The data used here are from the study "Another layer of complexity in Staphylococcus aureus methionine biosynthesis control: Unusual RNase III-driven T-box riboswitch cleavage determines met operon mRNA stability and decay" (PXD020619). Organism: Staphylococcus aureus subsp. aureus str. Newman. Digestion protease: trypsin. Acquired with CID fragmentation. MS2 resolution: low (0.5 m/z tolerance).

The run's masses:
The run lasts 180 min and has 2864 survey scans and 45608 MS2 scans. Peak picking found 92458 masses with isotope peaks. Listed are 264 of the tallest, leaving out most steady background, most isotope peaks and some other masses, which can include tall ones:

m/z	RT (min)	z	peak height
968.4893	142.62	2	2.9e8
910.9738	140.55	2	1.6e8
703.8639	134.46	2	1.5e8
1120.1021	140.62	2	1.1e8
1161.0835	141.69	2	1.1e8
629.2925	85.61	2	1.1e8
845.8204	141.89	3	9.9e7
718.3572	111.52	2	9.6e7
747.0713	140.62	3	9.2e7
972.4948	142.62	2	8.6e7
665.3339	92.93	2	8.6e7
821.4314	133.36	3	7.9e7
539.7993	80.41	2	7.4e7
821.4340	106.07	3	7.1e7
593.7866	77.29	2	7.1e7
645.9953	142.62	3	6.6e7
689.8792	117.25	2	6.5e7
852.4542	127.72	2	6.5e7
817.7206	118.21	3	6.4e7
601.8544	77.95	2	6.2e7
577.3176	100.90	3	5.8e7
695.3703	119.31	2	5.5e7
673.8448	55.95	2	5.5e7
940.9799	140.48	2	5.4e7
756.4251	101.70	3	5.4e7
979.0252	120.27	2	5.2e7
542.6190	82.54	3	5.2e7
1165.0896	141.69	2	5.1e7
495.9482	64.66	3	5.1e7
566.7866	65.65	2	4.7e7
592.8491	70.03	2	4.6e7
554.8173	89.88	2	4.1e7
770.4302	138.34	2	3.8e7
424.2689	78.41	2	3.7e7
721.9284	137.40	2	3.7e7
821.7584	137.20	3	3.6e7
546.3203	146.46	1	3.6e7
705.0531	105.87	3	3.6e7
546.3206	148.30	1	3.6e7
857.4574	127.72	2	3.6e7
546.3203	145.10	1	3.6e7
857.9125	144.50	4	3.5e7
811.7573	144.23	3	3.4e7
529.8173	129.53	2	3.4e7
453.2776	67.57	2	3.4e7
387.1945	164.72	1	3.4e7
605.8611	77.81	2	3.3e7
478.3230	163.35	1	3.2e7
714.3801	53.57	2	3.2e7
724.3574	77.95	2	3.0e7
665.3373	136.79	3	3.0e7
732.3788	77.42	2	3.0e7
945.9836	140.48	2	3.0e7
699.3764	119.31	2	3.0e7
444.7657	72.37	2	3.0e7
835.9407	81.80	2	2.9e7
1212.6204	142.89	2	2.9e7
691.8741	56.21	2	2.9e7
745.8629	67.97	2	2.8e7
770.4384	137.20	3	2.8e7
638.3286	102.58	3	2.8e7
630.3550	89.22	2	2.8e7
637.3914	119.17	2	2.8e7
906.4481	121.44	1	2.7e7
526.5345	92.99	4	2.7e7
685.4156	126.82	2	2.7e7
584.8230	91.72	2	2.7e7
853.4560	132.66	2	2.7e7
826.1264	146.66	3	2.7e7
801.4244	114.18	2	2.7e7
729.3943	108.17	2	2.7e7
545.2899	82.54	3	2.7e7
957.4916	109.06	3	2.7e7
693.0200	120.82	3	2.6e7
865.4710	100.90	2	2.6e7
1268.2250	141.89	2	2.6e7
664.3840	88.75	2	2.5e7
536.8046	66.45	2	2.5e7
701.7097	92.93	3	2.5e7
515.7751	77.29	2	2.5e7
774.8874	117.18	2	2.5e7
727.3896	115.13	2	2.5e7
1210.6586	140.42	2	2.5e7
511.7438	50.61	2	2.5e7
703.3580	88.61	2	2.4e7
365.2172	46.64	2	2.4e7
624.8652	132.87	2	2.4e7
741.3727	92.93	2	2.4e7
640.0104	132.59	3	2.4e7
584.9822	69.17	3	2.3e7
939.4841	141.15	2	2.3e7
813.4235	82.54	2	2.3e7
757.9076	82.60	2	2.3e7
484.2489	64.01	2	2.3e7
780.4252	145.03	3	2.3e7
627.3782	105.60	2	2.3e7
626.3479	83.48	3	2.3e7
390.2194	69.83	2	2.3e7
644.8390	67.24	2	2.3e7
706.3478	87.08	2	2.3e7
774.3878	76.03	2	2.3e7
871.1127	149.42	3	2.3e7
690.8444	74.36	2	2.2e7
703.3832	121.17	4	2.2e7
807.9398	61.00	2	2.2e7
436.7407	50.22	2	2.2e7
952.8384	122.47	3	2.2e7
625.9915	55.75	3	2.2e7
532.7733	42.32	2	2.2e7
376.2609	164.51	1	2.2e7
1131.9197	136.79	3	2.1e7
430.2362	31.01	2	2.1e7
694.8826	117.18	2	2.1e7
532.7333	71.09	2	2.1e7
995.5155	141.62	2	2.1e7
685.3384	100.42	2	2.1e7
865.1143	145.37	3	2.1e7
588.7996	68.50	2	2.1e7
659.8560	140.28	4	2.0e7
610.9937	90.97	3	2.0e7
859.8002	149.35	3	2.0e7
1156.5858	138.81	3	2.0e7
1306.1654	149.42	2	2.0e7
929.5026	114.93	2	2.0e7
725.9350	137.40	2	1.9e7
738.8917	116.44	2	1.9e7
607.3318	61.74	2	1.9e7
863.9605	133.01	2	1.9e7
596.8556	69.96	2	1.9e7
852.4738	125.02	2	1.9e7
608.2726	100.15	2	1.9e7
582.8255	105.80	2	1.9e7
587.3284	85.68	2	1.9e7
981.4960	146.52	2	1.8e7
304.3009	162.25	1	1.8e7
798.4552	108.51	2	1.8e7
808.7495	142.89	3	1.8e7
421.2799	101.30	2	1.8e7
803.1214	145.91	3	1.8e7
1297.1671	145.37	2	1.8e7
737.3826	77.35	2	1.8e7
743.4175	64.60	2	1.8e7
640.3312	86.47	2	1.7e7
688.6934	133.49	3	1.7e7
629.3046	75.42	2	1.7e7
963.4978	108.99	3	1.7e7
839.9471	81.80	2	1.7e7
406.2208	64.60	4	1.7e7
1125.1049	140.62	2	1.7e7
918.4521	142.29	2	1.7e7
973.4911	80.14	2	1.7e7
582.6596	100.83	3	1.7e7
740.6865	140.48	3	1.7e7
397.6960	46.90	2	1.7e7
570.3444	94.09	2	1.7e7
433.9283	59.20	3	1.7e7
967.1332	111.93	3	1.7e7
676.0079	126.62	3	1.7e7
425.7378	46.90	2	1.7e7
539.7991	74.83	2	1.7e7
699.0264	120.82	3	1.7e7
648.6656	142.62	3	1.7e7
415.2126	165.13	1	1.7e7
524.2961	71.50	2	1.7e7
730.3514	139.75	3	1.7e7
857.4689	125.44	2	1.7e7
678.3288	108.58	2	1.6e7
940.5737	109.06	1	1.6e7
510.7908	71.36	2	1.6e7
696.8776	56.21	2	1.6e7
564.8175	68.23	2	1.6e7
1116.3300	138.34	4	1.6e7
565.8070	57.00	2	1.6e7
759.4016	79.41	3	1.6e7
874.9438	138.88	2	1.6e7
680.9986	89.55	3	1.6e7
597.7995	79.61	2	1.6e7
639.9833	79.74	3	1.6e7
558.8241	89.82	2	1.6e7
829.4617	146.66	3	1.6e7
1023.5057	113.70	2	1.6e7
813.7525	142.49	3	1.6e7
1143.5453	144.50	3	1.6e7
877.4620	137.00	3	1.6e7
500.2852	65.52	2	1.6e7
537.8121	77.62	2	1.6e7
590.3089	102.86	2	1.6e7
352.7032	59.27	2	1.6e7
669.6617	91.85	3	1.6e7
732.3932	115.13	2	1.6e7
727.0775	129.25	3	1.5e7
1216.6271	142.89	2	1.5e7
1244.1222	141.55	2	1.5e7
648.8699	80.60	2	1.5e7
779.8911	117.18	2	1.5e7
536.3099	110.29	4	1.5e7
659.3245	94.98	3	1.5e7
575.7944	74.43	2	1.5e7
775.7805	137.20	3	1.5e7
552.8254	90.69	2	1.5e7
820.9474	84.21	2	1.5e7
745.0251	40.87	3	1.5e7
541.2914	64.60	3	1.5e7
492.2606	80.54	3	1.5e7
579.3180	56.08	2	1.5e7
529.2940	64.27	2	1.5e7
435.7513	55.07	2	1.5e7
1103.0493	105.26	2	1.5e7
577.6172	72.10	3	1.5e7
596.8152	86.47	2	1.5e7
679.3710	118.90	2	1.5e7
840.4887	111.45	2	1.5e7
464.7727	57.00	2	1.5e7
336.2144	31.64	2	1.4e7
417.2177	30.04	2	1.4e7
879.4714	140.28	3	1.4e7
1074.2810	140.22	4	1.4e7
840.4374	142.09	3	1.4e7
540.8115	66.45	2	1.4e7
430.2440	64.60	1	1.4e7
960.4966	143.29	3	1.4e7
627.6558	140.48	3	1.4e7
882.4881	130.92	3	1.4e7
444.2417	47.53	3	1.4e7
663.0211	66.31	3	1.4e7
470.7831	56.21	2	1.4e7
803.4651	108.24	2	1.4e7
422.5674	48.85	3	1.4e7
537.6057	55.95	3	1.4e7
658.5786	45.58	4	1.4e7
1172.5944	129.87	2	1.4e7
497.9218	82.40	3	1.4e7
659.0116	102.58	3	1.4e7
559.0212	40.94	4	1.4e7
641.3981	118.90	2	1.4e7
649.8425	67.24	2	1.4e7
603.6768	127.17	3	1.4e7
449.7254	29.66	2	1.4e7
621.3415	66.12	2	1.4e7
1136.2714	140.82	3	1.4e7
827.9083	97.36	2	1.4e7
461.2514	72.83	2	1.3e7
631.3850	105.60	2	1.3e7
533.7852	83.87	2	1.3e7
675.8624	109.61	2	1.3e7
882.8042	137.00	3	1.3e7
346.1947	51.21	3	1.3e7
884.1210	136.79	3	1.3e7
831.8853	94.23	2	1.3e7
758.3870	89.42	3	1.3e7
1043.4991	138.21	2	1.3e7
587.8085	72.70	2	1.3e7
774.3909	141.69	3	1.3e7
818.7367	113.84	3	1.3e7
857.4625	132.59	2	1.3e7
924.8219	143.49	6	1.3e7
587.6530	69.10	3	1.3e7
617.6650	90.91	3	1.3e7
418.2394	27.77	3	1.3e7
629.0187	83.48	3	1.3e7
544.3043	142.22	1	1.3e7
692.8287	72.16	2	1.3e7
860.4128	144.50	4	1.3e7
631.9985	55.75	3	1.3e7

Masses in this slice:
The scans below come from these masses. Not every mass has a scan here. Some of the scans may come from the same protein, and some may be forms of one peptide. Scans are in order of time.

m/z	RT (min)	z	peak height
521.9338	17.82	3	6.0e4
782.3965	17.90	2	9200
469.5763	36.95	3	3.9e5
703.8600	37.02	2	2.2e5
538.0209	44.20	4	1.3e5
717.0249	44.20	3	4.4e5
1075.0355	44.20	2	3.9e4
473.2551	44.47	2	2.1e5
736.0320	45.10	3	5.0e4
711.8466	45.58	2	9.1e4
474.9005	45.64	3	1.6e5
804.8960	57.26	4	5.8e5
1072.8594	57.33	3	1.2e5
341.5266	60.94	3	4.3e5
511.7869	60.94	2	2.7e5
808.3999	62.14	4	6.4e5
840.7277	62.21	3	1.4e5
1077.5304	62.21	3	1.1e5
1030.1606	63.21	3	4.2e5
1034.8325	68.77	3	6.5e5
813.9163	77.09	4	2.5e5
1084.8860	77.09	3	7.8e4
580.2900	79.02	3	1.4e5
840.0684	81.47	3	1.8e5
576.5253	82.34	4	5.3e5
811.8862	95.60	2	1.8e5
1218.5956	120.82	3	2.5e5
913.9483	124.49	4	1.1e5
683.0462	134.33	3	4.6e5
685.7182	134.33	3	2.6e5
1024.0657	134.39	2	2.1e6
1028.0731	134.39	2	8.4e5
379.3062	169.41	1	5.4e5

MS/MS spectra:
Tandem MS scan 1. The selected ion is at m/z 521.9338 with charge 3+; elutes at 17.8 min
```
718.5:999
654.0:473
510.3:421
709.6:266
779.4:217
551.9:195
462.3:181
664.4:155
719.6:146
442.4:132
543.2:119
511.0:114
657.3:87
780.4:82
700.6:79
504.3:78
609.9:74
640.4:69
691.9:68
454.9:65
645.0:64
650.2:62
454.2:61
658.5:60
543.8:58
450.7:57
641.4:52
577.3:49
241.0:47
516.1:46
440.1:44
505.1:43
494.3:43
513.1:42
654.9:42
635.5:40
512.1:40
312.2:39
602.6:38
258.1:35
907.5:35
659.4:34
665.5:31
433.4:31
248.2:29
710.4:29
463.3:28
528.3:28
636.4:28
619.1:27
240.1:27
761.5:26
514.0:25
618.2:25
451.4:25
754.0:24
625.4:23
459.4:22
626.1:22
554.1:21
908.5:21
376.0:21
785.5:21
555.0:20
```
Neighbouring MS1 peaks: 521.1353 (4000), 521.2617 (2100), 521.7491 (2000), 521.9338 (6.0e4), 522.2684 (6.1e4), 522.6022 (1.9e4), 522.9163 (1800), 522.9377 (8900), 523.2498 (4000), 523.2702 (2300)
Candidate sequences:
1. KEAQAEKDSDTLTK | 99%
Protein: Uncharacterized protein (NWMN_1631, A0A0H3KH29)
Ions assigned:
| m/z | ion |
|---|---|
| 718.5 | y13(2+) |
| 654.0 | y12(2+) |
| 709.6 | b13(2+) or y13-H2O(2+) |
| 779.4 | y7 |
| 551.9 | b10(2+) |
| 462.3 | y4 |
| 664.4 | y6 |
| 543.2 | b10-H2O(2+) or b10-NH3(2+) |
| 657.3 | b6 |
| 780.4 | y7 M+1 |
| 577.3 | y5 |
| 258.1 | b2 |
| 907.5 | y8 |
| 665.5 | y6 M+1 |
| 248.2 | y2 |
| 463.3 | y4 M+1 |
| 528.3 | b5 |
| 908.5 | y8 M+1 |
| 785.5 | b7 |

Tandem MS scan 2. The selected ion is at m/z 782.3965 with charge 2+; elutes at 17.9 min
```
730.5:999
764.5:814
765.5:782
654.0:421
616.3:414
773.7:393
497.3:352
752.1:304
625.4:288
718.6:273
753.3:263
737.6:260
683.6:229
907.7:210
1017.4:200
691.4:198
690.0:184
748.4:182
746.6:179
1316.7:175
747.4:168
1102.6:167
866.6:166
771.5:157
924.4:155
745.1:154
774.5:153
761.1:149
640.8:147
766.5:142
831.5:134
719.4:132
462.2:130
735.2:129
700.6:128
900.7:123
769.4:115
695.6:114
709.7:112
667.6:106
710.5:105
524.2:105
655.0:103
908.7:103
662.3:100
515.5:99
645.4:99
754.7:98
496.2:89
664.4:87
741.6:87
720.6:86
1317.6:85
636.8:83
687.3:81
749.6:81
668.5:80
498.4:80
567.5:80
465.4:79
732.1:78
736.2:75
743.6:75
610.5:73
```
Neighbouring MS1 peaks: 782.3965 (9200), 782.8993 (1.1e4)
Same neutral mass as scan 1, in a different charge state and at about the same time. Recurring here: that scan's y4, y6, y8, y12(2+) and y13(2+).
Candidate sequences:
1. KEAQAEKDSDTLTK | 98%
Protein: Uncharacterized protein (NWMN_1631, A0A0H3KH29)
Ions assigned:
| m/z | ion |
|---|---|
| 654.0 | y12(2+) |
| 773.7 | precursor-H2O(2+) |
| 718.6 | y13(2+) |
| 907.7 | y8 |
| 1316.7 | b12 |
| 1102.6 | b10 |
| 462.2 | y4 |
| 900.7 | b8 |
| 908.7 | y8 M+1 |
| 664.4 | y6 |
| 1317.6 | b12 M+1 |

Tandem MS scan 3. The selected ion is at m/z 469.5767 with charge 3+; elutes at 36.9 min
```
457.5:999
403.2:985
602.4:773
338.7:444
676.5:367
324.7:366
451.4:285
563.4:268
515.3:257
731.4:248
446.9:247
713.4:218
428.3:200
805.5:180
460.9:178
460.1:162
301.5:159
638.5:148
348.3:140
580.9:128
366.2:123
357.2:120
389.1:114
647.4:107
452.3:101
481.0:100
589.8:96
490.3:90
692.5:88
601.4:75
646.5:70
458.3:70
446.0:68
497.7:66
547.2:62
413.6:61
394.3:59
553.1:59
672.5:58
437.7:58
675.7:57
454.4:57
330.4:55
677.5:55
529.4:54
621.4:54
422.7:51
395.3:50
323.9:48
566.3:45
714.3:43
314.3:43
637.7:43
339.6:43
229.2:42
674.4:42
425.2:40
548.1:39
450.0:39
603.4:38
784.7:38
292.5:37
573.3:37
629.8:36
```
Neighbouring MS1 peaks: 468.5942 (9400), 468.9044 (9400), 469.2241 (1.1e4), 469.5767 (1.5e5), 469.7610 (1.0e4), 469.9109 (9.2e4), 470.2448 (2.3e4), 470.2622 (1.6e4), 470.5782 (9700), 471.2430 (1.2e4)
Candidate sequences:
1. LDR[+10.0083]PAIESSNER[+10.0083] | 99%
Protein: Probable malate:quinone oxidoreductase 2 (mqo2, P65424)
Ions assigned:
| m/z | ion |
|---|---|
| 403.2 | b7(2+) |
| 602.4 | y5 |
| 338.7 | b6(2+) |
| 676.5 | b6 |
| 563.4 | b5 |
| 515.3 | y4 |
| 731.4 | y6 |
| 446.9 | b8(2+) |
| 713.4 | y6-H2O |
| 428.3 | y3 |
| 805.5 | b7 |
| 638.5 | y11-H2O(2+) |
| 580.9 | y10-H2O(2+) |
| 366.2 | y6(2+) |
| 357.2 | y6-H2O(2+) |
| 647.4 | y11(2+) |
| 589.8 | y10(2+) |
| 490.3 | b9(2+) |
| 677.5 | b6 M+1 |
| 422.7 | y7(2+) |
| 714.3 | y6-H2O M+1 |
| 314.3 | y2 |
| 229.2 | b2 |
| 603.4 | y5 M+1 |

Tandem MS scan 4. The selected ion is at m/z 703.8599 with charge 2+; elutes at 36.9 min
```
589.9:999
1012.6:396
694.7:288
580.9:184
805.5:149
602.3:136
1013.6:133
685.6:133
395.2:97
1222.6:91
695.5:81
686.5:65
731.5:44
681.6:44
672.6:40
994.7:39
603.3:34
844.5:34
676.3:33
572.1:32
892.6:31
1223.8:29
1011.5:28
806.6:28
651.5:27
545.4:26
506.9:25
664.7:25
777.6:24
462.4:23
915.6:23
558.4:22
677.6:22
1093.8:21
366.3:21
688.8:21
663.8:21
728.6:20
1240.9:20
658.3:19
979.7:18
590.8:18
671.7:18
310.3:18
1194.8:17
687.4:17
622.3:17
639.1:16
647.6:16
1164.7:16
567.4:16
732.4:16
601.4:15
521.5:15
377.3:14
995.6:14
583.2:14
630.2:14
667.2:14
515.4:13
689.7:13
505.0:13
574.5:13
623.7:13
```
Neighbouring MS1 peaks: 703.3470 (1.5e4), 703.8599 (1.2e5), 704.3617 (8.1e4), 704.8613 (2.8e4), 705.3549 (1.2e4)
The same neutral mass as scan 3, at another charge and at about the same time. Recurring here: that scan's b7, y5, y6, y6(2+) and y10(2+).
Candidate sequences:
1. LDR[+10.0083]PAIESSNER[+10.0083] | 99%
Protein: Probable malate:quinone oxidoreductase 2 (mqo2, P65424)
Ions assigned:
| m/z | ion |
|---|---|
| 589.9 | y10(2+) |
| 1012.6 | y9 |
| 694.7 | precursor-H2O(2+) |
| 580.9 | y10-H2O(2+) |
| 805.5 | b7 |
| 602.3 | y5 |
| 1013.6 | y9 M+1 |
| 395.2 | b3 |
| 1222.6 | b11 |
| 731.5 | y6 |
| 994.7 | y9-H2O |
| 603.3 | y5 M+1 |
| 844.5 | y7 |
| 892.6 | b8 |
| 1223.8 | b11 M+1 |
| 806.6 | b7 M+1 |
| 545.4 | b5-H2O |
| 506.9 | y9(2+) |
| 777.6 | a7 |
| 915.6 | y8 |
| 366.3 | y6(2+) |
| 732.4 | y6 M+1 |

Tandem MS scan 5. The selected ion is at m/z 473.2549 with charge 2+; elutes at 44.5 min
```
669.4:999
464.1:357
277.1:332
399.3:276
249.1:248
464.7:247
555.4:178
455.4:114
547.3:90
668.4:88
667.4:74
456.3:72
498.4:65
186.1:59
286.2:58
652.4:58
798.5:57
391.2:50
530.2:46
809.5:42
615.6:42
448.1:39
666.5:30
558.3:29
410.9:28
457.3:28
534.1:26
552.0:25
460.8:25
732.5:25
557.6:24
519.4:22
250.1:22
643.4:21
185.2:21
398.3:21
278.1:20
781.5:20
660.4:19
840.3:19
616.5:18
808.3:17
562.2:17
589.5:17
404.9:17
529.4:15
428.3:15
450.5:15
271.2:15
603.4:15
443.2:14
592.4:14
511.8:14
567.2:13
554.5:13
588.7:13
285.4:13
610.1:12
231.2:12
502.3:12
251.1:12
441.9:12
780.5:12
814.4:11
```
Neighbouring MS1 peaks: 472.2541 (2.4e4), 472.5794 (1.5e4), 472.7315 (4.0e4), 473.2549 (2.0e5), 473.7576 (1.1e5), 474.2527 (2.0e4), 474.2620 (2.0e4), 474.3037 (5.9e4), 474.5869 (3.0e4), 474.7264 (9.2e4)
Candidate sequences:
1. FENGVITR[+10.0083] | 99%
Protein: Uncharacterized protein (NWMN_1631, A0A0H3KH29)
Ions assigned:
| m/z | ion |
|---|---|
| 669.4 | y6 |
| 464.1 | precursor-H2O(2+) |
| 277.1 | b2 |
| 399.3 | y3 |
| 249.1 | a2 |
| 555.4 | y5 |
| 547.3 | b5 |
| 498.4 | y4 |
| 286.2 | y2 |
| 652.4 | y6-NH3 |
| 798.5 | y7 |
| 391.2 | b3 |
| 530.2 | b5-NH3 |
| 448.1 | b4 |
| 643.4 | b6-NH3 |
| 185.2 | y1 |

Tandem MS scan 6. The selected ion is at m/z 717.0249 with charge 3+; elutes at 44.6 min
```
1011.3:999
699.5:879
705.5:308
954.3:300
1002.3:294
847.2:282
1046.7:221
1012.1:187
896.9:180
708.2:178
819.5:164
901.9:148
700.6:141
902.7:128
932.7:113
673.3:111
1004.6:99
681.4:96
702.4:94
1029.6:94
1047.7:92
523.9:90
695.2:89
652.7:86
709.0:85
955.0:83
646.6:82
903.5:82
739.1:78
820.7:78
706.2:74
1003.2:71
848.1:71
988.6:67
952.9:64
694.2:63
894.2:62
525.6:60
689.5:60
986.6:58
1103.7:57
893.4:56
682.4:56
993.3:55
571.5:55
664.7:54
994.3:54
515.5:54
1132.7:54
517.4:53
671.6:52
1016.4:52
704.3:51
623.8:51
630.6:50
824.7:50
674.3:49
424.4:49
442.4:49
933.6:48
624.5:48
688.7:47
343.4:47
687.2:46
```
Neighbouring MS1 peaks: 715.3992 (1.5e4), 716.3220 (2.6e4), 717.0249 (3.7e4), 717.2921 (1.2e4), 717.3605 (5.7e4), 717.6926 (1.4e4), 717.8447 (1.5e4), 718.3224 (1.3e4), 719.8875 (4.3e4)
Candidate sequences:
1. KNDVSETETVNIDNKDTVK | 99%
Protein: Uncharacterized protein (NWMN_1631, A0A0H3KH29)
Ions assigned:
| m/z | ion |
|---|---|
| 1011.3 | y18(2+) |
| 954.3 | y17(2+) |
| 1002.3 | b18(2+) or y18-H2O(2+) |
| 847.2 | y15(2+) |
| 1046.7 | y9 |
| 896.9 | y16(2+) |
| 819.5 | y7 |
| 901.9 | b16(2+) |
| 932.7 | y8 |
| 673.3 | b6 |
| 1004.6 | b9 |
| 1029.6 | y9-NH3 |
| 1047.7 | y9 M+1 |
| 523.9 | y9(2+) |
| 739.1 | y13(2+) |
| 820.7 | y7 M+1 |
| 986.6 | b9-H2O |
| 1103.7 | b10 |
| 674.3 | b6 M+1 |
| 933.6 | y8 M+1 |
| 688.7 | y12(2+) |

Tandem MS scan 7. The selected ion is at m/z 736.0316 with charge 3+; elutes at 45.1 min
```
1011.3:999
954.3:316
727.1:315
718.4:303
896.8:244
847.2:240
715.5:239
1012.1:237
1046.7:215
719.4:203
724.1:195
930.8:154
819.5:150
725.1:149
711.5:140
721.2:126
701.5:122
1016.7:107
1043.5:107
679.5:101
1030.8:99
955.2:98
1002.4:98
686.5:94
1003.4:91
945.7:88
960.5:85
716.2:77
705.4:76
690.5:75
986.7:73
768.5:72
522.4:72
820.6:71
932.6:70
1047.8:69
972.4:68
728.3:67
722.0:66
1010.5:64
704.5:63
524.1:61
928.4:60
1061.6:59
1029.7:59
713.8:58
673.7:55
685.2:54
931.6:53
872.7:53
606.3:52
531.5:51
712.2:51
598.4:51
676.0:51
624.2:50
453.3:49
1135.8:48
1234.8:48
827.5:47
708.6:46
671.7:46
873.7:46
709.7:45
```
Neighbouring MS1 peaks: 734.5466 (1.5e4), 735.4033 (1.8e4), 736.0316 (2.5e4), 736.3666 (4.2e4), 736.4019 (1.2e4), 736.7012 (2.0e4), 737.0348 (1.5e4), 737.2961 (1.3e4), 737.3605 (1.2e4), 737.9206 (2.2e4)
Against scan 6, the neutral mass is about 57.02 Da heavier. Shared peaks include scan 6's y7, y8, y9, y9(2+), y15(2+), y16(2+), y17(2+) and y18(2+). Shifted by that mass, divided by the ion's charge: scan 6's b9 to 1061.6, b16(2+) to 930.8.
Candidate sequences:
1. [+57.0215]-KNDVSETETVNIDNKDTVK | 70%
2. K[+57.0215]NDVSETETVNIDNKDTVK | 15%
Protein: Uncharacterized protein (NWMN_1631, A0A0H3KH29)
Ions assigned for the first candidate:
| m/z | ion |
|---|---|
| 1011.3 | y18(2+) |
| 954.3 | y17(2+) |
| 896.8 | y16(2+) |
| 847.2 | y15(2+) |
| 1046.7 | y9 |
| 930.8 | b16(2+) |
| 819.5 | y7 |
| 1043.5 | b9-H2O |
| 679.5 | y12-H2O(2+) |
| 1030.8 | b18(2+) |
| 686.5 | y6-H2O |
| 960.5 | b8 |
| 820.6 | y7 M+1 |
| 932.6 | y8 |
| 1047.8 | y9 M+1 |
| 704.5 | y6 |
| 524.1 | y9(2+) |
| 1061.6 | b9 |
| 712.2 | b6-H2O |

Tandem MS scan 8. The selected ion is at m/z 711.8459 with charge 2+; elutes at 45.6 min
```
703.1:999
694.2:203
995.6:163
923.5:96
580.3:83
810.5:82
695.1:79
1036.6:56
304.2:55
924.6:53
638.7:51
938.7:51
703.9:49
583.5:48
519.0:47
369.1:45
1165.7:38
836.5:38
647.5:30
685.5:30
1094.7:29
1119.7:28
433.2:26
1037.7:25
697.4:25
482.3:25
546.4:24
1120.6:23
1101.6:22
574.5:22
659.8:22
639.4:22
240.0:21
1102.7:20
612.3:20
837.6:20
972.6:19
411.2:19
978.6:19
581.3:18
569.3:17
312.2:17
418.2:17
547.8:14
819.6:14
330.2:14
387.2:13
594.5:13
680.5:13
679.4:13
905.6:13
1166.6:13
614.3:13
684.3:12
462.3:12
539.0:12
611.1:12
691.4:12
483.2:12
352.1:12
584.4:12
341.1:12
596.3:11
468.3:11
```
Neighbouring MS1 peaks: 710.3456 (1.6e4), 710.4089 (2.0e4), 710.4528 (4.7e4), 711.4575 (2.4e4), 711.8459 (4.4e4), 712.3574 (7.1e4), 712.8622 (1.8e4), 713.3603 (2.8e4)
Candidate sequences:
1. EQELSQKFEER | 99%
Protein: Uncharacterized protein (NWMN_1631, A0A0H3KH29)
Ions assigned:
| m/z | ion |
|---|---|
| 703.1 | precursor-H2O(2+) |
| 923.5 | y7 |
| 580.3 | y4 |
| 1036.6 | y8 |
| 304.2 | y2 |
| 924.6 | y7 M+1 |
| 583.5 | y9(2+) |
| 519.0 | y8(2+) |
| 369.1 | b3-H2O |
| 1165.7 | y9 |
| 836.5 | y6 |
| 647.5 | y10(2+) |
| 1119.7 | b9 |
| 433.2 | y3 |
| 1037.7 | y8 M+1 |
| 697.4 | b6-H2O |
| 482.3 | b4-H2O |
| 1120.6 | b9 M+1 |
| 1101.6 | b9-H2O |
| 240.0 | b2-H2O |
| 837.6 | y6 M+1 |
| 581.3 | y4 M+1 |
| 1166.6 | y9 M+1 |

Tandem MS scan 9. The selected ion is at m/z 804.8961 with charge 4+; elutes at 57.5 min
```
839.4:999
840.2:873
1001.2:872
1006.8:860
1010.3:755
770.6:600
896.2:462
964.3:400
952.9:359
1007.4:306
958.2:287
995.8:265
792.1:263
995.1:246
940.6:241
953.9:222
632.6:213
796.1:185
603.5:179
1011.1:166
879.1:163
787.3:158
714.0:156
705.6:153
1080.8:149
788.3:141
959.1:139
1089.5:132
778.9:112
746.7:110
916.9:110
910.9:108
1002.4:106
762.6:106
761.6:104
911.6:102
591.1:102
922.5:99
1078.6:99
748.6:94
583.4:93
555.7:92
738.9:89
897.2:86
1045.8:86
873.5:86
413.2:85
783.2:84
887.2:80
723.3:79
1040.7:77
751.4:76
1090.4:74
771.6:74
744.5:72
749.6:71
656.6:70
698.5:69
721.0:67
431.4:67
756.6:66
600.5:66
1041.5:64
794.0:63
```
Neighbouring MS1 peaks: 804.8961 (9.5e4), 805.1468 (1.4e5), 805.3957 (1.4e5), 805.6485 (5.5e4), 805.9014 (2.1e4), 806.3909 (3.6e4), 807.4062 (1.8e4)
Candidate sequences:
1. AQQAAIKEEASANNLSDTSQEAQEVQEAKK | 90%
Protein: Uncharacterized protein (NWMN_1631, A0A0H3KH29)
Ions assigned:
| m/z | ion |
|---|---|
| 839.4 | y15(2+) |
| 1006.8 | y28(3+) |
| 1010.3 | y18(2+) |
| 770.6 | b15(2+) |
| 896.2 | y16(2+) |
| 952.9 | y17(2+) |
| 796.1 | y14(2+) |
| 603.5 | y5 |
| 879.1 | y24(3+) |
| 714.0 | b14(2+) |
| 1089.5 | y20(2+) |
| 761.6 | b15-H2O(2+) |
| 583.4 | b6 |
| 1045.8 | y19(2+) |
| 887.2 | y16-H2O(2+) |
| 1040.7 | b10 |

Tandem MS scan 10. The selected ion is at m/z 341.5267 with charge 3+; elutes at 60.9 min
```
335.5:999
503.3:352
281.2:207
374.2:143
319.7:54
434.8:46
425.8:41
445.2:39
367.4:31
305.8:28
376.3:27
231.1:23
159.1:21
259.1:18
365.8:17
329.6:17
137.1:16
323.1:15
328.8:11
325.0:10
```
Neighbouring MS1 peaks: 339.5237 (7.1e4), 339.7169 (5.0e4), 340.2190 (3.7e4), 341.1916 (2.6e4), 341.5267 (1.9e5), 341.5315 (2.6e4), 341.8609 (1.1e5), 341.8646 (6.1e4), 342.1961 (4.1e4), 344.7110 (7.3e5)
Candidate sequences:
1. QFWGHLVK[+8.0142] | 99%
Protein: Probable malate:quinone oxidoreductase 2 (mqo2, P65424)
Ions assigned:
| m/z | ion |
|---|---|
| 335.5 | precursor-H2O(3+) |
| 281.2 | y5(2+) |
| 374.2 | y6(2+) |
| 319.7 | b5-H2O(2+) |
| 434.8 | b7(2+) |
| 425.8 | b7-H2O(2+) |
| 445.2 | b3-NH3 |
| 367.4 | y3 |
| 376.3 | b6-H2O(2+) |
| 159.1 | immonium W |

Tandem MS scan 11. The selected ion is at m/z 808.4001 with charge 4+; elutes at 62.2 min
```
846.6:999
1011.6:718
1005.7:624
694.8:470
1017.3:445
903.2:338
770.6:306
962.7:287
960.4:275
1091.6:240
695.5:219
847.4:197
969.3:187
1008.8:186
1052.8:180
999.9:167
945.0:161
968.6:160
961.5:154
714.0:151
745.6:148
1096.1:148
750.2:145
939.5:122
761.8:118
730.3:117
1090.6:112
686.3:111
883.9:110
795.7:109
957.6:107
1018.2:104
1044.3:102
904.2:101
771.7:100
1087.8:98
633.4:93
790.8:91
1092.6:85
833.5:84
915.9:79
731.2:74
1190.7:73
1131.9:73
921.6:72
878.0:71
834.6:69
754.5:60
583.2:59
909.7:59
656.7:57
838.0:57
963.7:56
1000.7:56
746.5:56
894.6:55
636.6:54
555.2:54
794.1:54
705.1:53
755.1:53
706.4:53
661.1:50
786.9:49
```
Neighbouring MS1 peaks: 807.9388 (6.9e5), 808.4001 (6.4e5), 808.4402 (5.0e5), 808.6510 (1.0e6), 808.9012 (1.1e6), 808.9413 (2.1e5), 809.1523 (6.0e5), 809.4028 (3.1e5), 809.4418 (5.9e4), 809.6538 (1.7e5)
Candidate sequences:
1. AQQAAIKEEASANNLSDTSQEAQEIQEAKK | 90%
Protein: Uncharacterized protein (NWMN_1631, A0A0H3KH29)
Ions assigned:
| m/z | ion |
|---|---|
| 846.6 | y15(2+) |
| 1011.6 | y28(3+) |
| 694.8 | y12(2+) |
| 1017.3 | y18(2+) |
| 903.2 | y16(2+) |
| 770.6 | b15(2+) |
| 960.4 | y17(2+) |
| 969.3 | b9 |
| 1052.8 | y19(2+) |
| 945.0 | y26(3+) |
| 968.6 | y27(3+) |
| 714.0 | b14(2+) |
| 745.6 | y13(2+) |
| 1096.1 | y20(2+) |
| 583.2 | b6 |

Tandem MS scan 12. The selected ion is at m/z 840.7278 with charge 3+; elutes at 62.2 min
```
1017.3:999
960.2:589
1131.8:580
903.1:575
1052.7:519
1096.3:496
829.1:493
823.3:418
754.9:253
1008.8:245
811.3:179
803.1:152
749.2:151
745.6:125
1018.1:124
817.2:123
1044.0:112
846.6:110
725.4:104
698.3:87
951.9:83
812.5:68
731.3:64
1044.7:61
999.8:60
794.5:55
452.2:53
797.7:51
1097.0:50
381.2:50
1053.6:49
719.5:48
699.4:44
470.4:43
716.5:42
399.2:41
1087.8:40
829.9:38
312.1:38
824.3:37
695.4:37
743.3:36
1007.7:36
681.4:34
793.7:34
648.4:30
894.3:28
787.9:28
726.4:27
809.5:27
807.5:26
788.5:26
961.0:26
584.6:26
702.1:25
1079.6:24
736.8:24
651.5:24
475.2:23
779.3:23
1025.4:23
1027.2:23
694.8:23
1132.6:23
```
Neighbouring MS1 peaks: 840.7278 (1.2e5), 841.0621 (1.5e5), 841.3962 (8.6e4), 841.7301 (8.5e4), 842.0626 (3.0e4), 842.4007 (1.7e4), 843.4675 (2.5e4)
Relative to scan 11, the neutral mass is about 710.41 Da lighter. Shared peaks include scan 11's y13(2+), y15(2+), y17(2+), y18(2+), y19(2+) and y20(2+).
Candidate sequences:
1. EEASANNLSDTSQEAQEIQEAKK | 99%
Protein: Uncharacterized protein (NWMN_1631, A0A0H3KH29)
Ions assigned:
| m/z | ion |
|---|---|
| 1017.3 | y18(2+) |
| 960.2 | y17(2+) |
| 1131.8 | y21(2+) |
| 903.1 | y16(2+) or b17(2+) |
| 1052.7 | y19(2+) |
| 1096.3 | y20(2+) |
| 829.1 | b8 or b16-H2O(2+) |
| 754.9 | y21(3+) |
| 811.3 | b8-H2O |
| 803.1 | y14(2+) |
| 745.6 | y13(2+) |
| 1044.0 | y19-NH3(2+) or y19-H2O(2+) |
| 846.6 | y15(2+) |
| 725.4 | y20-H2O(3+) or y20-NH3(3+) |
| 698.3 | b7-H2O or y6-H2O |
| 812.5 | b8-H2O M+1 |
| 1044.7 | y9 |
| 716.5 | y6 |
| 399.2 | b4-H2O |
| 312.1 | b3-H2O |
| 651.5 | y11(2+) |
| 475.2 | y4 |

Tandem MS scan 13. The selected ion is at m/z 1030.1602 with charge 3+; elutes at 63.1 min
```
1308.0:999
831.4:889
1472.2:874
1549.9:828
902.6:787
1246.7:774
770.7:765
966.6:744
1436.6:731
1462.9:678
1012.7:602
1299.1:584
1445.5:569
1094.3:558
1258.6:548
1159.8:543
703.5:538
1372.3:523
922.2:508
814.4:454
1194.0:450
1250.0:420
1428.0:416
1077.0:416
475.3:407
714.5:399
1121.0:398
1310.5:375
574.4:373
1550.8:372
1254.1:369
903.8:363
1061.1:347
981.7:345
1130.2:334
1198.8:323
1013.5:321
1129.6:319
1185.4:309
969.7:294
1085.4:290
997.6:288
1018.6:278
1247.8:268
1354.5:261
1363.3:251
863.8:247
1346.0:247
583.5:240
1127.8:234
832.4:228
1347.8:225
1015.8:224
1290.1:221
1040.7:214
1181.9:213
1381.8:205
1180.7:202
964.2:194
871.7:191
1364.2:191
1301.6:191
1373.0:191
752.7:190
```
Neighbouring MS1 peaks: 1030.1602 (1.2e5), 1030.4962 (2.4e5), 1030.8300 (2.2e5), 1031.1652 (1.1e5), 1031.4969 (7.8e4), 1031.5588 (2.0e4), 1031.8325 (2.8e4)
Relative to scan 9, this peptide measures about 128.10 Da lighter. The peaks in common include scan 9's b6, b10 and b15(2+). Shifted by that mass, divided by the ion's charge: scan 9's y5 to 475.3 (y4 here), y19(2+) to 981.7 (y18(2+) here), y28(3+) to 964.2 (y27(3+) here).
Candidate sequences:
1. AQQAAIKEEASANNLSDTSQEAQEVQEAK | 99%
Protein: Uncharacterized protein (NWMN_1631, A0A0H3KH29)
Ions assigned:
| m/z | ion |
|---|---|
| 1308.0 | b25(2+) |
| 831.4 | y7 |
| 1472.2 | b28(2+) |
| 1549.9 | y14 |
| 902.6 | y8 |
| 1246.7 | y11 |
| 770.7 | b15(2+) |
| 1436.6 | b27(2+) |
| 1462.9 | y13 |
| 1445.5 | y27(2+) |
| 1094.3 | b21(2+) |
| 1159.8 | y10 |
| 703.5 | y6 |
| 922.2 | b18(2+) |
| 1194.0 | b23(2+) |
| 475.3 | y4 |
| 1310.5 | y24(2+) |
| 574.4 | y5 |
| 1550.8 | y14 M+1 |
| 1254.1 | y23(2+) |
| 903.8 | y8 M+1 |
| 981.7 | y18(2+) |
| 1198.8 | b12 |
| 1129.6 | b22(2+) |
| 969.7 | b9 |
| 1085.4 | b21-H2O(2+) |
| 1247.8 | y11 M+1 |
| 1346.0 | y25(2+) |
| 583.5 | b6 |
| 1127.8 | b11 |
| 832.4 | y7 M+1 |
| 1347.8 | y12 |
| 1040.7 | b10 |
| 1180.7 | b12-H2O or y22-H2O(2+) |
| 964.2 | y27(3+) |
| 871.7 | b17(2+) |

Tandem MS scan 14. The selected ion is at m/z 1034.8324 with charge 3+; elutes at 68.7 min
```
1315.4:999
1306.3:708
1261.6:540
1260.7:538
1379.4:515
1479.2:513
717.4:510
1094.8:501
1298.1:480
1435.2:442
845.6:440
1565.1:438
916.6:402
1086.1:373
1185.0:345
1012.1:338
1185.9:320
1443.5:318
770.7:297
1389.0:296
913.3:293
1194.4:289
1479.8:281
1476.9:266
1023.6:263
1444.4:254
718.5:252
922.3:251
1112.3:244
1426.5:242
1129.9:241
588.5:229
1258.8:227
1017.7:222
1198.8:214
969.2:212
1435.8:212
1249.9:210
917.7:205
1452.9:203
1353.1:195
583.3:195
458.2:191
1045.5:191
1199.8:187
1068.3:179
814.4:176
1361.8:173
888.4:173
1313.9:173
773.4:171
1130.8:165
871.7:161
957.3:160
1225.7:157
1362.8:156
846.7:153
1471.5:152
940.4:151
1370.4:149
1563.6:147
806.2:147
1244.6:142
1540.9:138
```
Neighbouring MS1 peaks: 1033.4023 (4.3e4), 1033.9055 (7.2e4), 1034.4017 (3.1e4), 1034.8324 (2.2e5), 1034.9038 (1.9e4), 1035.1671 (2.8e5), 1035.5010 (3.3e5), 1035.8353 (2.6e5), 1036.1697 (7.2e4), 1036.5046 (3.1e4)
Candidate sequences:
1. AQQAAIKEEASANNLSDTSQEAQEIQEAK | 99%
Protein: Uncharacterized protein (NWMN_1631, A0A0H3KH29)
Ions assigned:
| m/z | ion |
|---|---|
| 1260.7 | y11 |
| 1479.2 | b28(2+) |
| 717.4 | y6 |
| 845.6 | y7 |
| 916.6 | y8 |
| 1443.5 | b27(2+) |
| 770.7 | b15(2+) |
| 1476.9 | y13 |
| 718.5 | y6 M+1 |
| 922.3 | b18(2+) |
| 1129.9 | b22(2+) |
| 588.5 | y5 |
| 1198.8 | b12 |
| 917.7 | y8 M+1 |
| 1353.1 | y25(2+) |
| 583.3 | b6 |
| 1199.8 | b12 M+1 |
| 814.4 | b16(2+) |
| 1361.8 | y12 |
| 773.4 | y14-H2O(2+) |
| 871.7 | b17(2+) |
| 1362.8 | y12 M+1 |
| 846.7 | y7 M+1 |

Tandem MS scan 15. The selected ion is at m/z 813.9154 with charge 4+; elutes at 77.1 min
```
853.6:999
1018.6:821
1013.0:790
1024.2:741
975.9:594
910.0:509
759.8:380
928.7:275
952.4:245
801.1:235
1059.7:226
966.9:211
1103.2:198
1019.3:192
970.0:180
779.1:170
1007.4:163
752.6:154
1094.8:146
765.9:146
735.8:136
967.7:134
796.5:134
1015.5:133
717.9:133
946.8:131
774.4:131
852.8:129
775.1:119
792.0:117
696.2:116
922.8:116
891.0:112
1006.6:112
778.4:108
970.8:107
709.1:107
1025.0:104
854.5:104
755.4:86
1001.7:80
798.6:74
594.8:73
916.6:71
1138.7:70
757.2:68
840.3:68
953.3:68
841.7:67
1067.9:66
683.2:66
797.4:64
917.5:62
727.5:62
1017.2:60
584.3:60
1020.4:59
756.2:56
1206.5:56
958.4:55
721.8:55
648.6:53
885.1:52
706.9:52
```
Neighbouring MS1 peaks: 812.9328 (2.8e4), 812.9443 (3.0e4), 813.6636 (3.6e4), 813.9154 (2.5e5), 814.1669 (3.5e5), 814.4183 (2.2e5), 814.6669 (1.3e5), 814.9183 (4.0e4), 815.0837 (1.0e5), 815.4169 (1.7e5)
Candidate sequences:
1. AQQAAIK[+8.0142]EEASANNLSDISQEAQEVQEAK[+8.0142]K[+8.0142] | 90%
Protein: Uncharacterized protein (NWMN_1631, A0A0H3KH29)
Ions assigned:
| m/z | ion |
|---|---|
| 853.6 | y15(2+) |
| 1018.6 | y28(3+) |
| 1024.2 | y18(2+) |
| 975.9 | b19(2+) or y27(3+) |
| 910.0 | y16(2+) |
| 759.8 | y21(3+) |
| 928.7 | y25(3+) |
| 952.4 | y26(3+) |
| 1059.7 | y19(2+) |
| 1103.2 | y20(2+) |
| 752.6 | y13(2+) |
| 717.9 | b14(2+) |
| 774.4 | b15(2+) |
| 891.0 | y24(3+) |
| 1138.7 | y21(2+) |
| 1206.5 | b12 |

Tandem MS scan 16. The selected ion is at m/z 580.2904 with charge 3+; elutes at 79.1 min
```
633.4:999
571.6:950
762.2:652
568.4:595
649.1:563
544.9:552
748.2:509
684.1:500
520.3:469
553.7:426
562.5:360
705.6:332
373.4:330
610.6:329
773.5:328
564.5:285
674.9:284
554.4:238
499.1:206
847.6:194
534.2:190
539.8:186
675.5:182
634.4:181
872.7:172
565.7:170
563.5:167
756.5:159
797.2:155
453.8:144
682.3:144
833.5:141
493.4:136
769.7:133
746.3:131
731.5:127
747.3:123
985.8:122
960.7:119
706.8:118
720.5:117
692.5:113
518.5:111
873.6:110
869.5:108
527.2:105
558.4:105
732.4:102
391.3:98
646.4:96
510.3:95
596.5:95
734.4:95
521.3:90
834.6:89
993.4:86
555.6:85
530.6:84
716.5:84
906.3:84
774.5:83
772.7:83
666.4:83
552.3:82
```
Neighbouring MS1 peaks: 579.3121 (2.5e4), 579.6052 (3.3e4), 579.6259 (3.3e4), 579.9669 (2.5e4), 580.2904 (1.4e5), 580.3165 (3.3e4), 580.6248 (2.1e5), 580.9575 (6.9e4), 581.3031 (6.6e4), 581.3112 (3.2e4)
Candidate sequences:
1. KMIPSYGESLIEDEK | 99%
Protein: Probable malate:quinone oxidoreductase 2 (mqo2, P65424)
Ions assigned:
| m/z | ion |
|---|---|
| 633.4 | y5 |
| 544.9 | b10-H2O(2+) |
| 684.1 | y12(2+) |
| 520.3 | y4 |
| 553.7 | b10(2+) |
| 373.4 | b3 |
| 610.6 | b11(2+) |
| 674.9 | b12(2+) or y12-H2O(2+) |
| 634.4 | y5 M+1 |
| 453.8 | b8(2+) |
| 833.5 | y7 |
| 746.3 | y6 |
| 720.5 | b6 |
| 391.3 | y3 |
| 510.3 | y9(2+) |
| 521.3 | y4 M+1 |
| 834.6 | y7 M+1 |
| 993.4 | b9 |

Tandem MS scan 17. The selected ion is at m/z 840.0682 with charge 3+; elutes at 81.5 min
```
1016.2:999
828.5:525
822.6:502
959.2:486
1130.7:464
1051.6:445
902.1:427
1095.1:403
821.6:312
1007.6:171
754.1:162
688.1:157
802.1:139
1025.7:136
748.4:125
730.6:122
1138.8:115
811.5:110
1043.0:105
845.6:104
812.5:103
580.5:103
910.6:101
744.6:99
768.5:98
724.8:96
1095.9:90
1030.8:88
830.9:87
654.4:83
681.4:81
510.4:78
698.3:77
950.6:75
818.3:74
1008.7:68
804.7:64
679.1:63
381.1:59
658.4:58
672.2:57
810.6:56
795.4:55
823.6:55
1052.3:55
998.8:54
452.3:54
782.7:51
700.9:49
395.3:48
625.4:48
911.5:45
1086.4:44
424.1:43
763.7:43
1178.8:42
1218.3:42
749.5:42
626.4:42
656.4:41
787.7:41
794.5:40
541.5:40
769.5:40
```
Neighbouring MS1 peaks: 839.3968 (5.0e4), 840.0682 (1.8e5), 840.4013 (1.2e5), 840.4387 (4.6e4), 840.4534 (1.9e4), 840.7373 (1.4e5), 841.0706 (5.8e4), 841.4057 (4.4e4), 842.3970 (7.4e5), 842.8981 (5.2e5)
Candidate sequences:
1. EEASANNLSDISQEAQEVQEAKK | 99%
Protein: Uncharacterized protein (NWMN_1631, A0A0H3KH29)
Ions assigned:
| m/z | ion |
|---|---|
| 1016.2 | y18(2+) |
| 959.2 | y17(2+) |
| 1130.7 | y21(2+) |
| 1051.6 | y19(2+) |
| 902.1 | y16(2+) |
| 1095.1 | y20(2+) |
| 754.1 | y21(3+) |
| 688.1 | y12(2+) |
| 802.1 | y14(2+) |
| 730.6 | y20(3+) |
| 811.5 | b8-H2O |
| 845.6 | y15(2+) |
| 580.5 | y10(2+) |
| 744.6 | y13(2+) |
| 1030.8 | y9 |
| 698.3 | b7-H2O |

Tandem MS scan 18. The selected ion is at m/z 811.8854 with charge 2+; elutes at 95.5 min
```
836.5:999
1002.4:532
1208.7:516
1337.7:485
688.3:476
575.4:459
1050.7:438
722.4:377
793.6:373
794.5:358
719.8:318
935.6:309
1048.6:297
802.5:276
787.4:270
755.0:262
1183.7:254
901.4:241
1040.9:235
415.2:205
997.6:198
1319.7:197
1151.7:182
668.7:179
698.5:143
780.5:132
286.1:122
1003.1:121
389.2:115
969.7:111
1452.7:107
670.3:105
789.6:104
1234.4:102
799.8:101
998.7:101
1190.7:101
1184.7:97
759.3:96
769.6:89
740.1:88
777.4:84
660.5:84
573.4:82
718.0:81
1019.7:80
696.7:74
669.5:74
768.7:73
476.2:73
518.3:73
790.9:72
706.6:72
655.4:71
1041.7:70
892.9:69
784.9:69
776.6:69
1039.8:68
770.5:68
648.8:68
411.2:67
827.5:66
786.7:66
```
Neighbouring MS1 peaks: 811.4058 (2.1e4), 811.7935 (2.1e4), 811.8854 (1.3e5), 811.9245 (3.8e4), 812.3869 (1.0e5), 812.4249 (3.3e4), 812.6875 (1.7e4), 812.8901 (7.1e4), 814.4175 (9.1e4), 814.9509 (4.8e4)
Candidate sequences:
1. [+57.0215]-IDEGTDVNFGELTR | 70%
Protein: Probable malate:quinone oxidoreductase 2 (mqo2, P65424), if the peptide is right
Ions assigned:
| m/z | ion |
|---|---|
| 836.5 | y7 |
| 1208.7 | y11 |
| 1337.7 | y12 |
| 688.3 | b6 |
| 575.4 | y5 |
| 1050.7 | y9 |
| 722.4 | y6 |
| 935.6 | y8 |
| 1048.6 | b9 |
| 787.4 | b7 |
| 901.4 | b8 |
| 415.2 | b3 |
| 1319.7 | y12-H2O |
| 1151.7 | y10 |
| 286.1 | b2 |
| 389.2 | y3 |
| 1452.7 | y13 |
| 670.3 | b6-H2O |
| 1190.7 | y11-H2O |
| 660.5 | y12-H2O(2+) |
| 573.4 | b5 |
| 718.0 | y13-H2O(2+) |
| 669.5 | y12(2+) |
| 518.3 | y4 |

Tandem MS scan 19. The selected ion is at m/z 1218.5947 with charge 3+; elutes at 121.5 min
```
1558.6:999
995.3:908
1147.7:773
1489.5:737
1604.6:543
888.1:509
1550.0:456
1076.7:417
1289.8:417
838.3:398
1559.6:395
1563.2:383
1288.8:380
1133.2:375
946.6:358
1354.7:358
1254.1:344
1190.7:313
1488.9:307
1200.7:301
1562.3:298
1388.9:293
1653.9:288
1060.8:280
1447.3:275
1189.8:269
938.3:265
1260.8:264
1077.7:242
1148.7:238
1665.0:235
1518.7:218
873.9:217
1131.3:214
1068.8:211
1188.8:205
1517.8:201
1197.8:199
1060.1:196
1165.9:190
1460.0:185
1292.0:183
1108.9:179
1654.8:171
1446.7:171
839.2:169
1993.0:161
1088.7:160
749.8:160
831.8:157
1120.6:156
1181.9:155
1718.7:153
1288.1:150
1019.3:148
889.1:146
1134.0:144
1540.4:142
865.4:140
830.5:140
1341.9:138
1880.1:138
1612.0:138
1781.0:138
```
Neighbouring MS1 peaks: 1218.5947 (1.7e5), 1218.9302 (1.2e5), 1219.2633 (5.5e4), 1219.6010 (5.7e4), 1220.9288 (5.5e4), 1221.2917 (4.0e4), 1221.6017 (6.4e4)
Candidate sequences:
1. SIEAHPNATVQFNHEVVDFEQLSNGQWEVTVK isolated at M+1 | 75%
2. SIEAHPN[+0.9840]ATVQFNHEVVDFEQLSNGQWEVTVK | 5%
Protein: Probable malate:quinone oxidoreductase 2 (mqo2, P65424), if the peptide is right
Ions assigned for the first candidate:
| m/z | ion |
|---|---|
| 1558.6 | y27(2+) |
| 995.3 | b18(2+) |
| 1147.7 | y10 |
| 1604.6 | b28(2+) |
| 888.1 | b16(2+) |
| 1133.2 | b20(2+) |
| 946.6 | y8 |
| 1254.1 | b22(2+) |
| 1388.9 | y12 |
| 1060.8 | y9 |
| 1260.8 | y11 |
| 1665.0 | y14 |
| 1068.8 | b19(2+) |
| 1517.8 | y13 |
| 1108.9 | y29(3+) |
| 1446.7 | b26(2+) |
| 1120.6 | a11 |
| 865.4 | b23(3+) |

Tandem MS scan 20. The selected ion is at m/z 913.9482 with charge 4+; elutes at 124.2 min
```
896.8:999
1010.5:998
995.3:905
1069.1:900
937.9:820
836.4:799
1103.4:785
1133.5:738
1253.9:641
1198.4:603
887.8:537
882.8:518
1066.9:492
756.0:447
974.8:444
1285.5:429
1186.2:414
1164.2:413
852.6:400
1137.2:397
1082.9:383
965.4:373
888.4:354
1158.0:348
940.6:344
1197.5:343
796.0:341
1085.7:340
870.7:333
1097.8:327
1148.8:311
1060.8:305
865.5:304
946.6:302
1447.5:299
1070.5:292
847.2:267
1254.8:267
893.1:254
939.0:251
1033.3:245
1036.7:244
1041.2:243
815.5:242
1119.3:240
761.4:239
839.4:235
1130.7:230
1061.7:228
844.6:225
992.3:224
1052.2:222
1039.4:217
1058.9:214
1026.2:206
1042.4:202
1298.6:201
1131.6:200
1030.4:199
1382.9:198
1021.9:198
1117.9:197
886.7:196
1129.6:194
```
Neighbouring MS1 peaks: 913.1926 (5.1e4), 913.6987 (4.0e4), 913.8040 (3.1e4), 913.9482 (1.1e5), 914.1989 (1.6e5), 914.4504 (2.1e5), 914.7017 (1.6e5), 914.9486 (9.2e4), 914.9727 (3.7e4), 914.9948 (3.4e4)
Candidate sequences:
1. SIEAHPNATVQFNHEVVDFEQLSNGQWEVTVK | 90%
Protein: Probable malate:quinone oxidoreductase 2 (mqo2, P65424)
Ions assigned:
| m/z | ion |
|---|---|
| 995.3 | b18(2+) |
| 937.9 | b17(2+) |
| 1133.5 | b20(2+) |
| 1253.9 | b22(2+) |
| 887.8 | b16(2+) |
| 1197.5 | b21(2+) |
| 1060.8 | y9 |
| 946.6 | y8 |
| 761.4 | y6 |
| 1061.7 | y9 M+1 |
| 1039.4 | y27(3+) |
| 1382.9 | b25(2+) |
| 1129.6 | y10-H2O |

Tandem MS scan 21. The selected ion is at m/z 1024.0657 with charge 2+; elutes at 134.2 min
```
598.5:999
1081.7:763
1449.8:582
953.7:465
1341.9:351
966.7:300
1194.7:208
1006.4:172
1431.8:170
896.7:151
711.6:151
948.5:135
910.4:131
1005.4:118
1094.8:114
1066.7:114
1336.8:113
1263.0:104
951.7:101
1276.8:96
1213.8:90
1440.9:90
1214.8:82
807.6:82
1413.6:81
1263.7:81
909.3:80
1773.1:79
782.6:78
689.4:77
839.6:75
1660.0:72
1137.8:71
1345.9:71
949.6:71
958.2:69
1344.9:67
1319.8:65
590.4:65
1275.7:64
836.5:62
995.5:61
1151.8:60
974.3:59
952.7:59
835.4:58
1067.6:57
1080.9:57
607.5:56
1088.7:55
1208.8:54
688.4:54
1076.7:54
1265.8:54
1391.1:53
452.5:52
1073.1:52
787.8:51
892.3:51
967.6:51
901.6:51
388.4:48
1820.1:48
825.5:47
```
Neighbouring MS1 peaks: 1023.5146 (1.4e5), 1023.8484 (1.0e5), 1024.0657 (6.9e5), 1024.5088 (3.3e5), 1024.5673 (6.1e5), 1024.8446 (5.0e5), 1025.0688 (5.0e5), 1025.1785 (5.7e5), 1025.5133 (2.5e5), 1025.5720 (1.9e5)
Candidate sequences:
1. QVTDYVFIGAGGGAIPLLQK | 99%
Protein: Probable malate:quinone oxidoreductase 2 (mqo2, P65424)
Ions assigned:
| m/z | ion |
|---|---|
| 598.5 | y5 |
| 1081.7 | y12 |
| 1449.8 | b15 |
| 953.7 | y10 |
| 1341.9 | y14 |
| 966.7 | b8 |
| 1194.7 | y13 |
| 1431.8 | b15-H2O |
| 896.7 | y9 |
| 711.6 | y6 |
| 948.5 | b8-H2O |
| 910.4 | y18(2+) |
| 1094.8 | b10 |
| 1066.7 | a10 |
| 1336.8 | b14 |
| 1440.9 | y15 |
| 1773.1 | b18 |
| 782.6 | y7 |
| 689.4 | b6-NH3 |
| 839.6 | y8 |
| 1660.0 | b17 |
| 1319.8 | b14-NH3 |
| 590.4 | b5-NH3 |
| 836.5 | b7-NH3 |
| 835.4 | b7-H2O |
| 607.5 | b5 |
| 1208.8 | b12 |
| 688.4 | b6-H2O |
| 1076.7 | b10-H2O |
| 1265.8 | b13 |
| 967.6 | b8 M+1 |
| 901.6 | y18-H2O(2+) |
| 388.4 | y3 |
| 1820.1 | y18 |
| 825.5 | a7 |

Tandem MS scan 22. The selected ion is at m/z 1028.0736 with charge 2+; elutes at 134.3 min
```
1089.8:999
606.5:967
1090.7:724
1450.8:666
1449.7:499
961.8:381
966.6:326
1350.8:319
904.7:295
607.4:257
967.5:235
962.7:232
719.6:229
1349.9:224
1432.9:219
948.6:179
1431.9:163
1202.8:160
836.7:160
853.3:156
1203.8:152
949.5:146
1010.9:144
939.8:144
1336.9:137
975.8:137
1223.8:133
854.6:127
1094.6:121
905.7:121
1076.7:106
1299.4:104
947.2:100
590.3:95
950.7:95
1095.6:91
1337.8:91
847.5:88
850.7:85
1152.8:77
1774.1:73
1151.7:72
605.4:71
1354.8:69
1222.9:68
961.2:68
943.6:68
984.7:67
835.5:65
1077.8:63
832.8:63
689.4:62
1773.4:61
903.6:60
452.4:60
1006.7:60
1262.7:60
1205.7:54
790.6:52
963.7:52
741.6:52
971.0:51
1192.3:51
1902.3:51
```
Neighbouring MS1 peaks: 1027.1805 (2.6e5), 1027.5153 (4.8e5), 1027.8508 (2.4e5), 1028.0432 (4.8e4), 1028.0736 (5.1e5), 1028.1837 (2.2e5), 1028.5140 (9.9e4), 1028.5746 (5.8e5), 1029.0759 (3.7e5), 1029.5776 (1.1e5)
Against scan 21, this peptide measures about 8.02 Da heavier. Recurring here: scan 21's b8, b10 and b15. Moved by the same mass: that scan's y5 to 606.5, y6 to 719.6, y7 to 790.6, y8 to 847.5, y9 to 904.7.
Candidate sequences:
1. QVTDYVFIGAGGGAIPLLQK[+8.0142] | 99%
Protein: Probable malate:quinone oxidoreductase 2 (mqo2, P65424)
Ions assigned:
| m/z | ion |
|---|---|
| 1089.8 | y12 |
| 606.5 | y5 |
| 1090.7 | y12 M+1 |
| 1449.7 | b15 |
| 961.8 | y10 |
| 966.6 | b8 |
| 904.7 | y9 |
| 967.5 | b8 M+1 |
| 962.7 | y10 M+1 |
| 719.6 | y6 |
| 1349.9 | y14 |
| 948.6 | b8-H2O |
| 1431.9 | y15-NH3 |
| 1202.8 | y13 |
| 1203.8 | y13 M+1 |
| 1094.6 | b10 |
| 905.7 | y9 M+1 |
| 1076.7 | b10-H2O |
| 590.3 | b5-NH3 |
| 1095.6 | b10 M+1 |
| 847.5 | y8 |
| 1151.7 | b11 |
| 943.6 | y10-H2O |
| 835.5 | b7-H2O |
| 689.4 | b6-NH3 |
| 1006.7 | b9-NH3 |
| 790.6 | y7 |

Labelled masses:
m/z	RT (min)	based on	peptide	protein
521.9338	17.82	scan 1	KEAQAEKDSDTLTK	Uncharacterized protein (A0A0H3KH29)
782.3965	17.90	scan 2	KEAQAEKDSDTLTK	Uncharacterized protein (A0A0H3KH29)
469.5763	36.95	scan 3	LDR[+10.0083]PAIESSNER[+10.0083]	mqo2
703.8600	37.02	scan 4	LDR[+10.0083]PAIESSNER[+10.0083]	mqo2
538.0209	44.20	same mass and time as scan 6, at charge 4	KNDVSETETVNIDNKDTVK	Uncharacterized protein (A0A0H3KH29)
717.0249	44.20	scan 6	KNDVSETETVNIDNKDTVK	Uncharacterized protein (A0A0H3KH29)
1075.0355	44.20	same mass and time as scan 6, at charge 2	KNDVSETETVNIDNKDTVK	Uncharacterized protein (A0A0H3KH29)
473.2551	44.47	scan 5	FENGVITR[+10.0083]	Uncharacterized protein (A0A0H3KH29)
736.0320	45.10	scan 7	[+57.0215]-KNDVSETETVNIDNKDTVK (site uncertain)	Uncharacterized protein (A0A0H3KH29)
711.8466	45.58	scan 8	EQELSQKFEER	Uncharacterized protein (A0A0H3KH29)
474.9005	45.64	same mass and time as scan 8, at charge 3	EQELSQKFEER	Uncharacterized protein (A0A0H3KH29)
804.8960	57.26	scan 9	AQQAAIKEEASANNLSDTSQEAQEVQEAKK	Uncharacterized protein (A0A0H3KH29)
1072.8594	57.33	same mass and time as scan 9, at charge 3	AQQAAIKEEASANNLSDTSQEAQEVQEAKK	Uncharacterized protein (A0A0H3KH29)
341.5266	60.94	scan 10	QFWGHLVK[+8.0142]	mqo2
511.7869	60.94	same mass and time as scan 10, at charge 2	QFWGHLVK[+8.0142]	mqo2
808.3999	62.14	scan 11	AQQAAIKEEASANNLSDTSQEAQEIQEAKK	Uncharacterized protein (A0A0H3KH29)
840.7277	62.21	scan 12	EEASANNLSDTSQEAQEIQEAKK	Uncharacterized protein (A0A0H3KH29)
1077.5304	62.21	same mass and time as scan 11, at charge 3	AQQAAIKEEASANNLSDTSQEAQEIQEAKK	Uncharacterized protein (A0A0H3KH29)
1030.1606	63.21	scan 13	AQQAAIKEEASANNLSDTSQEAQEVQEAK	Uncharacterized protein (A0A0H3KH29)
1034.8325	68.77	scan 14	AQQAAIKEEASANNLSDTSQEAQEIQEAK	Uncharacterized protein (A0A0H3KH29)
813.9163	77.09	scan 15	AQQAAIK[+8.0142]EEASANNLSDISQEAQEVQEAK[+8.0142]K[+8.0142]	Uncharacterized protein (A0A0H3KH29)
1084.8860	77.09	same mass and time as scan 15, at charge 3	AQQAAIK[+8.0142]EEASANNLSDISQEAQEVQEAK[+8.0142]K[+8.0142]	Uncharacterized protein (A0A0H3KH29)
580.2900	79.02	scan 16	KMIPSYGESLIEDEK	mqo2
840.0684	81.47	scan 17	EEASANNLSDISQEAQEVQEAKK	Uncharacterized protein (A0A0H3KH29)
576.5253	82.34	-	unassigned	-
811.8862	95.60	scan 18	[+57.0215]-IDEGTDVNFGELTR (uncertain)	mqo2, if the peptide is right
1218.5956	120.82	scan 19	SIEAHPNATVQFNHEVVDFEQLSNGQWEVTVK isolated at M+1 (uncertain)	mqo2, if the peptide is right
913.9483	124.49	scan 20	SIEAHPNATVQFNHEVVDFEQLSNGQWEVTVK	mqo2
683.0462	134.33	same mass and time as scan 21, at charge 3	QVTDYVFIGAGGGAIPLLQK	mqo2
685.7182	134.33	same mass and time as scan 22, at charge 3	QVTDYVFIGAGGGAIPLLQK[+8.0142]	mqo2
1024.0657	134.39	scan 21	QVTDYVFIGAGGGAIPLLQK	mqo2
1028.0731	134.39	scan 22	QVTDYVFIGAGGGAIPLLQK[+8.0142]	mqo2
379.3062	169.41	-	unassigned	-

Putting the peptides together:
- Scans 1, 2, 5, 6, 7, 8, 9, 11, 12, 13, 14, 15 and 17: 11 peptides of Uncharacterized protein (NWMN_1631, A0A0H3KH29). These scans cover residues 61-71, 102-130, 155-184, 208-237, 261-303, 367-385 and 391-398 of its 505 residues.
- Scans 3, 4, 10, 16, 20, 21 and 22: 5 peptides of Probable malate:quinone oxidoreductase 2 (mqo2, P65424). These scans cover residues 40-51, 92-99, 194-225, 235-254 and 464-478 of its 498 residues. Scans 18 and 19 may belong here too.